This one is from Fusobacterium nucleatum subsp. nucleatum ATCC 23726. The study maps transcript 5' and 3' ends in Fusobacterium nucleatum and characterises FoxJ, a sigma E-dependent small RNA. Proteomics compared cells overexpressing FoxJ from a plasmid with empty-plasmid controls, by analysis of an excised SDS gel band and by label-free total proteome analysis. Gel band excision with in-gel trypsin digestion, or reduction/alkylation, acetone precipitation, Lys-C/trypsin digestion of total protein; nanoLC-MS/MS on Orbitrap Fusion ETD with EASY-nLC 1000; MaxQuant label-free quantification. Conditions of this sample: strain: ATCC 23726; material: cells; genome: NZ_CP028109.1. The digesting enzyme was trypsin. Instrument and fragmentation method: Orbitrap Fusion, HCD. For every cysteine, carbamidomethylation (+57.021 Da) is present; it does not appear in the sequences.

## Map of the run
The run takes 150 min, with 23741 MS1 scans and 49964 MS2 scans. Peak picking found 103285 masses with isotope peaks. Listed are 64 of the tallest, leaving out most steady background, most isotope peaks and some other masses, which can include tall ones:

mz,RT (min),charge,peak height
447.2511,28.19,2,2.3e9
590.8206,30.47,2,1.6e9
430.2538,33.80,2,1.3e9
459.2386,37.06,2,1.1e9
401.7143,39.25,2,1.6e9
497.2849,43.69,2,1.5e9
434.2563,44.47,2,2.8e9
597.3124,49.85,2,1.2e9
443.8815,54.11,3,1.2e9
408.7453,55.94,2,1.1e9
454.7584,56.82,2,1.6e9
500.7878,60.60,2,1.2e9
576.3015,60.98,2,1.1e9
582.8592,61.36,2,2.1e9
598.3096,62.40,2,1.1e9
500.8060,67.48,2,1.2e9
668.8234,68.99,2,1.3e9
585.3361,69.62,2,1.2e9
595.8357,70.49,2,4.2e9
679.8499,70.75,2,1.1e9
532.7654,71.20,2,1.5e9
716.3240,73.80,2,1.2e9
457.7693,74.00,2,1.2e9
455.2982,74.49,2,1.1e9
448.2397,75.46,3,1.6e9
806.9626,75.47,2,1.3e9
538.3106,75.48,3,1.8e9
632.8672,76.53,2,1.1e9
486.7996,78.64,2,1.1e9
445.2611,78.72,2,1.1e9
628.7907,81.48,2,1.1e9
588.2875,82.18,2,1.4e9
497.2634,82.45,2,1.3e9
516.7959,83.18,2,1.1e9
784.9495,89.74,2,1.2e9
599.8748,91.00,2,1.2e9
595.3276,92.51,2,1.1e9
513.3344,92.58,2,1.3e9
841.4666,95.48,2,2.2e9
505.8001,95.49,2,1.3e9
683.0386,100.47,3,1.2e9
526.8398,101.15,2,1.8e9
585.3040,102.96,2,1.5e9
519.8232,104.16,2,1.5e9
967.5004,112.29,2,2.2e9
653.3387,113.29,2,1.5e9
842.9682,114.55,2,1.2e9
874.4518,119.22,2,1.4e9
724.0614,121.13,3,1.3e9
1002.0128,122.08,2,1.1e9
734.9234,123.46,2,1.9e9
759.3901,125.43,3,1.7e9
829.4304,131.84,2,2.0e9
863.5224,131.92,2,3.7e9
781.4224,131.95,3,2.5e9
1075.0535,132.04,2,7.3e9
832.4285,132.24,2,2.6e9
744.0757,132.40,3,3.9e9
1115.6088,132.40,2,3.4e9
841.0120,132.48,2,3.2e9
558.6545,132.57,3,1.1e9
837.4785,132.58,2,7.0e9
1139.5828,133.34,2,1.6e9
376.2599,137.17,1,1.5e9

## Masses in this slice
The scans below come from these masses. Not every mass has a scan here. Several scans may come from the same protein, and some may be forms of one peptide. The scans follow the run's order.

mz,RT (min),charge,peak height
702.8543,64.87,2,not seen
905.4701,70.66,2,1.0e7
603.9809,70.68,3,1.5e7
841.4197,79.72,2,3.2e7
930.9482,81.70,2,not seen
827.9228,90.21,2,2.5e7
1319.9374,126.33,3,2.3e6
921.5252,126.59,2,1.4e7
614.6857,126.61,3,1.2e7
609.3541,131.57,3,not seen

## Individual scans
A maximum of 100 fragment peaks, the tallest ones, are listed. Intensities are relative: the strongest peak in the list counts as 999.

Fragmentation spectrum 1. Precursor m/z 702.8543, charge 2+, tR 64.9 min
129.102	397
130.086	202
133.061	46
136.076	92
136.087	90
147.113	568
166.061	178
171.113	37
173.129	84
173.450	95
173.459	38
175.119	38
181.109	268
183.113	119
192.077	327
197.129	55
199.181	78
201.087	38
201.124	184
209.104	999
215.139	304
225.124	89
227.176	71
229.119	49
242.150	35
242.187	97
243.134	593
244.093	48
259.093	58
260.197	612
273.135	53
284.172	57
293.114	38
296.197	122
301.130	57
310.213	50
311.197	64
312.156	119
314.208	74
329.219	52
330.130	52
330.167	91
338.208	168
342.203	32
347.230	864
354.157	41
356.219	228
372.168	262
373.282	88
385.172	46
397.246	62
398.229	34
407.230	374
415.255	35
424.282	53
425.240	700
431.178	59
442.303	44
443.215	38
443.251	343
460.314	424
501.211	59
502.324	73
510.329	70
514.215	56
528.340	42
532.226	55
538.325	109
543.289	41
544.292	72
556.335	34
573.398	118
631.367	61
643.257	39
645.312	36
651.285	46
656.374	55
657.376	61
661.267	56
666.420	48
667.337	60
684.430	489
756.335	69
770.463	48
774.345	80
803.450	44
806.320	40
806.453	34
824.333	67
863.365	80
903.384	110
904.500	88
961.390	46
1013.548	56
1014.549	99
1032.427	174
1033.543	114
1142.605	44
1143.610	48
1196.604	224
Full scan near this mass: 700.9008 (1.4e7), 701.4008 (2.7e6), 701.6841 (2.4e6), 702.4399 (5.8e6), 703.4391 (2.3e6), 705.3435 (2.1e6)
Top candidate: AHYETTAEEILK (99%)
From: cysteine synthase (cysK, D5RBE8)
Peak identities: 129.102 [y_1-H2O]; 130.086 [y_1-NH3]; 136.076 [immonium Y]; 147.113 [y_1]; 181.109 [a_2]; 209.104 [b_2]; 242.187 [y_2-H2O]; 260.197 [y_2]; 330.130 [AEE internal]; 338.208 [EIL-H2O internal]; 354.157 [b_3-H2O]; 356.219 [EIL internal]; 372.168 [b_3]; 373.282 [y_3]; 431.178 [TAEE internal]; 443.215 [AEEI internal]; 501.211 [b_4]; 502.324 [y_4]; 631.367 [y_5]; 667.337 [y_11(2+)]; 756.335 [b_7-H2O]; 774.345 [b_7]; 803.450 [y_7]; 903.384 [b_8]; 904.500 [y_8]; 1032.427 [b_9]; 1033.543 [y_9]; 1196.604 [y_10]

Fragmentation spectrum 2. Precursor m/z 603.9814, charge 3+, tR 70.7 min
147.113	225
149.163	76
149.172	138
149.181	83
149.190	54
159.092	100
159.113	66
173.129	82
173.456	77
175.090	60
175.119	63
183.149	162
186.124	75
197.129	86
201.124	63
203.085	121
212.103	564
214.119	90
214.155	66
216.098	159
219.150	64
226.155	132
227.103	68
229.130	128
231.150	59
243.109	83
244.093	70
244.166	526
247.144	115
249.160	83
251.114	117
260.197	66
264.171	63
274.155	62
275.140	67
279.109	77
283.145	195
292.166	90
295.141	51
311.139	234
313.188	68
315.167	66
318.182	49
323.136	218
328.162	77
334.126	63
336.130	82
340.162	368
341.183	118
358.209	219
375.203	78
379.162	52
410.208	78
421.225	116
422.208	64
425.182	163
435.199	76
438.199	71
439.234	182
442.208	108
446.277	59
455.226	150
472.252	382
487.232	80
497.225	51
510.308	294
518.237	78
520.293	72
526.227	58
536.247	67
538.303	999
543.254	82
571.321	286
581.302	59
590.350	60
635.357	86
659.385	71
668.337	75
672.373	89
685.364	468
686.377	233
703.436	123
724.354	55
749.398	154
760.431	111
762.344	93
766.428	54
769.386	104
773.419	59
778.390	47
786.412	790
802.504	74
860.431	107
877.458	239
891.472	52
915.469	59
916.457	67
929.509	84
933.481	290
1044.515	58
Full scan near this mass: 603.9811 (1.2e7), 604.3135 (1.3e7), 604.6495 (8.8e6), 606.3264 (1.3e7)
Top candidate: KYFVPNQFTNVNNPK (99%)
From: cysteine synthase (cysK, D5RBE8)
Peak identities: 147.113 [y_1]; 186.124 [NV-CO internal]; 197.129 [VP internal]; 212.103 [PN internal]; 214.119 [NV internal]; 216.098 [TN internal]; 219.150 [FV-CO internal]; 226.155 [y_2-H2O]; 243.109 [NQ internal]; 244.166 [y_2]; 247.144 [FV internal]; 264.171 [a_2]; 274.155 [b_2-H2O]; 275.140 [b_2-NH3]; 283.145 [YF-CO internal]; 292.166 [b_2]; 311.139 [YF internal]; 315.167 [TNV internal]; 318.182 [b_5(2+)]; 328.162 [NVN internal]; 340.162 [PNQ internal]; 341.183 [y_3-NH3]; 358.209 [y_3]; 375.203 [b_6(2+)]; 410.208 [YFV internal]; 421.225 [b_3-H2O]; 422.208 [b_3-NH3]; 439.234 [b_3]; 442.208 [NVNN internal]; 455.226 [y_4-NH3]; 472.252 [y_4]; 487.232 [PNQF internal]; 510.308 [a_4]; 520.293 [b_4-H2O]; 538.303 [b_4]; 571.321 [y_5]; 635.357 [b_5]; 668.337 [y_6-NH3]; 685.364 [y_6]; 749.398 [b_6]; 769.386 [y_7-NH3]; 786.412 [y_7]; 860.431 [b_7-NH3]; 877.458 [b_7]; 915.469 [y_8-H2O]; 916.457 [y_8-NH3]; 933.481 [y_8]; 1044.515 [y_9-NH3]

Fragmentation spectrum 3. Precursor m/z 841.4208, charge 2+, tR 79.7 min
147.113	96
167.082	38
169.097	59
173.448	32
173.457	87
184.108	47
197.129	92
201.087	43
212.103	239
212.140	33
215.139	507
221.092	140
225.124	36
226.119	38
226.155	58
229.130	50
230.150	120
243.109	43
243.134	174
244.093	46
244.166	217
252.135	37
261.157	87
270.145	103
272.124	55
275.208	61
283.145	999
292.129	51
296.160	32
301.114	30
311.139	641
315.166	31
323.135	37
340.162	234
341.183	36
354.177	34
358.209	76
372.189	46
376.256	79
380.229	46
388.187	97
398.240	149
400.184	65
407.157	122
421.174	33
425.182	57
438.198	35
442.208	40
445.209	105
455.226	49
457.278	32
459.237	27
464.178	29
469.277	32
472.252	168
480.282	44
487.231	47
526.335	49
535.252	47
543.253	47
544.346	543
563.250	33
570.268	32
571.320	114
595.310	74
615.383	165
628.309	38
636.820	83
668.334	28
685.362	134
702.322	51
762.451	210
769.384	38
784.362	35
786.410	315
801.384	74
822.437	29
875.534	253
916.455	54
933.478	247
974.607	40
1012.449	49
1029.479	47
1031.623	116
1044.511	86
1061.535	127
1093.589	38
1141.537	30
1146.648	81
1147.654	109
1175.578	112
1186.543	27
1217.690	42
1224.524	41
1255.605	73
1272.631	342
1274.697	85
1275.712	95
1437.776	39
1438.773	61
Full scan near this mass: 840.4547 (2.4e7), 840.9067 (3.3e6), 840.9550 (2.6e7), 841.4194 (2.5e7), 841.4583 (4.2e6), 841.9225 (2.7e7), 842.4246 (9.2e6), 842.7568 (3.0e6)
Compared with scan 2, the neutral mass is about 128.10 Da lighter. Recurring here: that scan's y_1, y_2, y_3, y_4, y_5, y_6, y_7 and y_8. Shifted by that mass: scan 2's b_3 to 311.139 (b_2 here).
Top candidate: YFVPNQFTNVNNPK (99%)
From: cysteine synthase (cysK, D5RBE8)
Peak identities: 147.113 [y_1]; 226.155 [y_2-H2O]; 244.166 [y_2]; 283.145 [a_2]; 311.139 [b_2]; 315.166 [TNV internal]; 340.162 [PNQ internal]; 341.183 [y_3-NH3]; 358.209 [y_3]; 442.208 [NVNN internal]; 455.226 [y_4-NH3]; 472.252 [y_4]; 487.231 [PNQF internal]; 571.320 [y_5]; 628.309 [y_11-NH3(2+)]; 636.820 [y_11(2+)]; 668.334 [y_6-NH3]; 685.362 [y_6]; 702.322 [PNQFTN internal]; 769.384 [y_7-NH3]; 786.410 [y_7]; 916.455 [y_8-NH3]; 933.478 [y_8]; 1044.511 [y_9-NH3]; 1061.535 [y_9]; 1175.578 [y_10]; 1255.605 [y_11-NH3]; 1272.631 [y_11]
Probable second peptide in the scan: EIYGADGVIFAPATKK [z=2] - 243.134 [b_2]; 275.208 [y_2]; 376.256 [y_3]; 544.346 [y_5]; 615.383 [y_6]; 762.451 [y_7]; 875.534 [y_8]; 974.607 [y_9]; 1031.623 [y_10]; 1146.648 [y_11]; 1217.690 [y_12]; 1437.776 [y_14]

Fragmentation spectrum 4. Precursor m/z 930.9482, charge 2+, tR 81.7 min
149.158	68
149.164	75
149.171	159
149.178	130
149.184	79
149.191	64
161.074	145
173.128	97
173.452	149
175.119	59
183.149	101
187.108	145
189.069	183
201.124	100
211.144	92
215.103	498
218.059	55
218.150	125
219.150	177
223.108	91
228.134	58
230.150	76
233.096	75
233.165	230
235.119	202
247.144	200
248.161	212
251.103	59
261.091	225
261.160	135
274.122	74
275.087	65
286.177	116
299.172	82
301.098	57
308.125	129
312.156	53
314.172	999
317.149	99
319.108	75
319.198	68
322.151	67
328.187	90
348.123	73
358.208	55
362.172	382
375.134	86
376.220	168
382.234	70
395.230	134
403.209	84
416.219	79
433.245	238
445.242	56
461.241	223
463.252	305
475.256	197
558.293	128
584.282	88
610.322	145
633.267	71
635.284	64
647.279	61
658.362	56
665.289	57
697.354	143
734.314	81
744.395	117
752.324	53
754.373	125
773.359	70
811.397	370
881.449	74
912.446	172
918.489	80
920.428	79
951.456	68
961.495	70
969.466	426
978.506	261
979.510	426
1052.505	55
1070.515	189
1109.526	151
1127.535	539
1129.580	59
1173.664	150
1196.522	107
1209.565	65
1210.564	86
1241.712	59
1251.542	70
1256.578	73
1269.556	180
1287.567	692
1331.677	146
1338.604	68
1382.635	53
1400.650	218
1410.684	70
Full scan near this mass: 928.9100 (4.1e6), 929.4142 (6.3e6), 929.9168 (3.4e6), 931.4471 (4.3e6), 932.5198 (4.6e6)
Top candidate: VDVFICGTGTGGSFSGTAK (99%)
From: cysteine synthase (cysK, D5RBE8)
Peak identities: 187.108 [a_2]; 201.124 [y_2-NH3]; 215.103 [b_2]; 218.059 [CG internal]; 218.150 [y_2]; 219.150 [VF-CO internal]; 233.165 [FI-CO internal]; 247.144 [VF internal]; 261.160 [FI internal]; 274.122 [IC internal]; 286.177 [a_3]; 301.098 [CGT-H2O internal]; 314.172 [b_3]; 319.108 [CGT internal]; 319.198 [y_3]; 358.208 [y_4-H2O]; 362.172 [DVF internal]; 376.220 [y_4]; 433.245 [a_4]; 445.242 [y_5-H2O]; 461.241 [b_4]; 463.252 [y_5]; 475.256 [DVFI internal]; 610.322 [y_6]; 635.284 [y_14-H2O(2+)]; 697.354 [y_7]; 754.373 [y_8]; 811.397 [y_9]; 912.446 [y_10]; 951.456 [y_11-H2O]; 969.466 [y_11]; 1052.505 [y_12-H2O]; 1070.515 [y_12]; 1109.526 [y_13-H2O]; 1127.535 [y_13]; 1269.556 [y_14-H2O]; 1287.567 [y_14]; 1382.635 [y_15-H2O]; 1400.650 [y_15]

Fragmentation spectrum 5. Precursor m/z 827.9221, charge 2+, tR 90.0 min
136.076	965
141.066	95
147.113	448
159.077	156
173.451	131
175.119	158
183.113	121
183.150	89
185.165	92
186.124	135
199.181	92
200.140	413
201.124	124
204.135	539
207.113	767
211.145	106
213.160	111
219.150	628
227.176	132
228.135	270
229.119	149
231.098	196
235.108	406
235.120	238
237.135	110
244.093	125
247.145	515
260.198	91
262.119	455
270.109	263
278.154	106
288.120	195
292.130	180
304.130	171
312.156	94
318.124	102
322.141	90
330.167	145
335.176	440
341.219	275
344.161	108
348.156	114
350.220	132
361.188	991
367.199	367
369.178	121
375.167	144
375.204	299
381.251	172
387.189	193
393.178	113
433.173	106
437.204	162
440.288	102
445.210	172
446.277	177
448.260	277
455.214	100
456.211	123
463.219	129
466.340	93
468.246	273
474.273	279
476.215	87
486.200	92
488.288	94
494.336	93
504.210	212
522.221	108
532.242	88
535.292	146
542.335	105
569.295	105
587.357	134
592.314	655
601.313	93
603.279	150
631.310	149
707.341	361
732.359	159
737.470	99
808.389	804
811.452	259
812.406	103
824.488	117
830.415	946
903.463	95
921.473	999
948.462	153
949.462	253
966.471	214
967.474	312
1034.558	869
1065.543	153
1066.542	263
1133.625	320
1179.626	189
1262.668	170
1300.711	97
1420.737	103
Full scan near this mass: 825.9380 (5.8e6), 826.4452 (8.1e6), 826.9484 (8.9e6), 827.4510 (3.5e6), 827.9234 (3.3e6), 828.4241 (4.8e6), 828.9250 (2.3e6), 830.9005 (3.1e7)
Top candidate: AYGTEVILTDGSLGMK (99%)
From: cysteine synthase (cysK, D5RBE8)
Peak identities: 136.076 [immonium Y]; 147.113 [y_1]; 207.113 [a_2]; 235.108 [b_2]; 270.109 [GTE-H2O internal]; 278.154 [y_2]; 288.120 [GTE internal]; 292.130 [b_3]; 304.130 [YGT-H2O internal]; 312.156 [TEV-H2O internal]; 322.141 [YGT internal]; 330.167 [TEV internal]; 335.176 [y_3]; 375.167 [b_4-H2O]; 387.189 [GTEV internal]; 393.178 [b_4]; 448.260 [y_4]; 504.210 [b_5-H2O]; 522.221 [b_5]; 535.292 [y_5]; 592.314 [y_6]; 603.279 [b_6-H2O]; 707.341 [y_7]; 808.389 [y_8]; 903.463 [y_9-H2O]; 921.473 [y_9]; 1034.558 [y_10]; 1133.625 [y_11]; 1262.668 [y_12]; 1420.737 [y_14]

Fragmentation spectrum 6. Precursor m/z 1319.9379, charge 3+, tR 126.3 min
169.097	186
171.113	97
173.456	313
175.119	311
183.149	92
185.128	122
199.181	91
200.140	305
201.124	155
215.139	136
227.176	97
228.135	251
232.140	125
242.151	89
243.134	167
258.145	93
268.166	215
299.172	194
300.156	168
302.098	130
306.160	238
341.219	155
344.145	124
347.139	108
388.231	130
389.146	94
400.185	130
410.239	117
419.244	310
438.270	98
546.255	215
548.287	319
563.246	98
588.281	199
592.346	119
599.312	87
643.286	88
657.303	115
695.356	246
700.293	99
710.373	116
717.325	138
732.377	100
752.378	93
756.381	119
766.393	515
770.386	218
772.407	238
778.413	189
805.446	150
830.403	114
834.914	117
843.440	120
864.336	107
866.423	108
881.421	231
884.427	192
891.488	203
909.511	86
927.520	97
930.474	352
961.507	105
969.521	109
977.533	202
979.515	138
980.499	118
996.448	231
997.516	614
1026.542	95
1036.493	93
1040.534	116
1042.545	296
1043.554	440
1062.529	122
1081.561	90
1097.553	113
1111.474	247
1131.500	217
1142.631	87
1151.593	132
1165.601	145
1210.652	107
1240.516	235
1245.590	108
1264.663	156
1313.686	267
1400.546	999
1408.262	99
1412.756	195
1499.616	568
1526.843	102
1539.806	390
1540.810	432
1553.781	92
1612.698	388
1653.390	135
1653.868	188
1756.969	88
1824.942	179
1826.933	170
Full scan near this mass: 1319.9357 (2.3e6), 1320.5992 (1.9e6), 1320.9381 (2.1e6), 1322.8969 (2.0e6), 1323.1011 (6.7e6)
Top candidate: none found

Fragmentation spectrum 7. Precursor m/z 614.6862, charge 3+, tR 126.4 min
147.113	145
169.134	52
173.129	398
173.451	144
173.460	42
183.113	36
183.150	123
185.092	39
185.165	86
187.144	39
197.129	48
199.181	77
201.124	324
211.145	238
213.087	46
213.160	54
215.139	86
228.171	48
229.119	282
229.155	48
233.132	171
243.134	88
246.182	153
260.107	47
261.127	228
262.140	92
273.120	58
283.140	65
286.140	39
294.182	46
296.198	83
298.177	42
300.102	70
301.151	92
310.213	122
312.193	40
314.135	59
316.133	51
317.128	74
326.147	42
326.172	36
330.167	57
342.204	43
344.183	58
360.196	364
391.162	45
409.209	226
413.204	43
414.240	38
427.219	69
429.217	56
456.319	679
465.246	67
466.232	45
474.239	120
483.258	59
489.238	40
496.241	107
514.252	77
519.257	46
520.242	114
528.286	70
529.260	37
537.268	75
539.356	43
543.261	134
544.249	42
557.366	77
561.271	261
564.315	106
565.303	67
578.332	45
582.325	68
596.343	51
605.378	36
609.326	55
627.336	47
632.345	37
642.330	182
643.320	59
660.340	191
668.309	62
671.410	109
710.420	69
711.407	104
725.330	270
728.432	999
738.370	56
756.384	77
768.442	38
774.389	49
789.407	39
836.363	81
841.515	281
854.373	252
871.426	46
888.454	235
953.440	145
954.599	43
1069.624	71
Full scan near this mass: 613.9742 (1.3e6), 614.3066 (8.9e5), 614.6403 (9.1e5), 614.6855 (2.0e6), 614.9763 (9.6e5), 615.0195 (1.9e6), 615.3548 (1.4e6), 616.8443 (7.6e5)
Top candidate: M[Oxidation]LVNSVIDLIGNTPLVK (99%)
From: cysteine synthase (cysK, D5RBE8)
Peak identities: 147.113 [y_1]; 183.150 [PL-CO internal]; 185.165 [LV-CO internal]; 197.129 [b_2-CH4SO]; 201.124 [ID-CO internal]; 211.145 [PL internal]; 213.160 [LV internal]; 228.171 [y_2-H2O]; 229.119 [ID internal]; 229.155 [y_2-NH3]; 233.132 [a_2]; 246.182 [y_2]; 261.127 [b_2]; 273.120 [GNT internal]; 283.140 [VNS-H2O internal]; 294.182 [TPL-H2O internal]; 296.198 [b_3-CH4SO]; 301.151 [VNS internal]; 310.213 [PLV internal]; 312.193 [TPL internal]; 342.204 [IDL internal]; 360.196 [b_3]; 456.319 [y_4]; 474.239 [b_4]; 539.356 [y_5-H2O]; 543.261 [b_5-H2O]; 544.249 [b_5-NH3]; 557.366 [y_5]; 561.271 [b_5]; 596.343 [b_6-CH4SO]; 632.345 [a_6]; 642.330 [b_6-H2O]; 643.320 [b_6-NH3]; 660.340 [b_6]; 671.410 [y_6]; 710.420 [y_7-H2O]; 711.407 [y_7-NH3]; 728.432 [y_7]; 841.515 [y_8]; 871.426 [b_8-NH3]; 888.454 [b_8]; 954.599 [y_9]; 1069.624 [y_10]

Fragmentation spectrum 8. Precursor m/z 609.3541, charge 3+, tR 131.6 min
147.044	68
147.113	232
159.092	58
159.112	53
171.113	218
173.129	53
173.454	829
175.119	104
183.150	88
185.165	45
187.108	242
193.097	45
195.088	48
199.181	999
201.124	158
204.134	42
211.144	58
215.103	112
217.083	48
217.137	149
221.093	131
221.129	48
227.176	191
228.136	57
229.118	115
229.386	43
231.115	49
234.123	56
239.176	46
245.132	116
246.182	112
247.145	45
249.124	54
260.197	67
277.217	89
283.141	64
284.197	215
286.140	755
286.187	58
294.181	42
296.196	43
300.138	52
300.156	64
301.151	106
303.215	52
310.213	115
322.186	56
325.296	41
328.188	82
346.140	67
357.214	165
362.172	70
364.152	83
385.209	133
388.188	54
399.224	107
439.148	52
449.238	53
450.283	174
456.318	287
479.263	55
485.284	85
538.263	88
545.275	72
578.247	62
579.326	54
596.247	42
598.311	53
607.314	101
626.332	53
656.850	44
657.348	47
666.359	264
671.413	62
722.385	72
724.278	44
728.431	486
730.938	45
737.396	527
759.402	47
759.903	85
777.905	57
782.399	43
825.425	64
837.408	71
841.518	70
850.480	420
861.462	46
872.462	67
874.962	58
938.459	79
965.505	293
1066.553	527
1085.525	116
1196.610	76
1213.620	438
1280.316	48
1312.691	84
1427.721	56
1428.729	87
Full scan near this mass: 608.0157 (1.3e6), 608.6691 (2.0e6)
Compared with scan 7, the neutral mass is about 16.00 Da lighter. Recurring here: scan 7's y_1, y_2, y_4, y_6, y_7 and y_8. Moved by the same mass: that scan's b_2 to 245.132, b_5 to 545.275, b_8 to 872.462.
Top candidate: MLVNSVIDLIGNTPLVK (90%)
From: cysteine synthase (cysK, D5RBE8)
Peak identities: 147.113 [y_1]; 217.137 [a_2]; 245.132 [b_2]; 246.182 [y_2]; 456.318 [y_4]; 545.275 [b_5]; 626.332 [b_6-H2O]; 671.413 [y_6]; 728.431 [y_7]; 841.518 [y_8]; 872.462 [b_8]
Probable second peptide in the scan: KLLGIDVFTDIASEFR [z=3] - 175.119 [y_1]; 322.186 [y_2]; 538.263 [y_4]; 722.385 [y_6]; 837.408 [y_7]; 938.459 [y_8]; 1085.525 [y_9]

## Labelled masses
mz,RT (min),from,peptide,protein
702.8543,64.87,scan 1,AHYETTAEEILK,cysK
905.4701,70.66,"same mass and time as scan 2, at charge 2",KYFVPNQFTNVNNPK,cysK
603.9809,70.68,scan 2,KYFVPNQFTNVNNPK,cysK
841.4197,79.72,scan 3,YFVPNQFTNVNNPK,cysK
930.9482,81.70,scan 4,VDVFICGTGTGGSFSGTAK,cysK
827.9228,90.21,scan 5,AYGTEVILTDGSLGMK,cysK
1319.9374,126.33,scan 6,unassigned,-
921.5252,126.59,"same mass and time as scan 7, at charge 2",M[Oxidation]LVNSVIDLIGNTPLVK,cysK
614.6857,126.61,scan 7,M[Oxidation]LVNSVIDLIGNTPLVK,cysK
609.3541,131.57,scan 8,MLVNSVIDLIGNTPLVK,cysK

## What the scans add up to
- Scans 1, 2, 3, 4, 5, 7 and 8: 6 peptides of cysteine synthase (cysK, D5RBE8). These scans cover residues 1-17, 106-121, 136-162 and 168-186 of its 306 residues.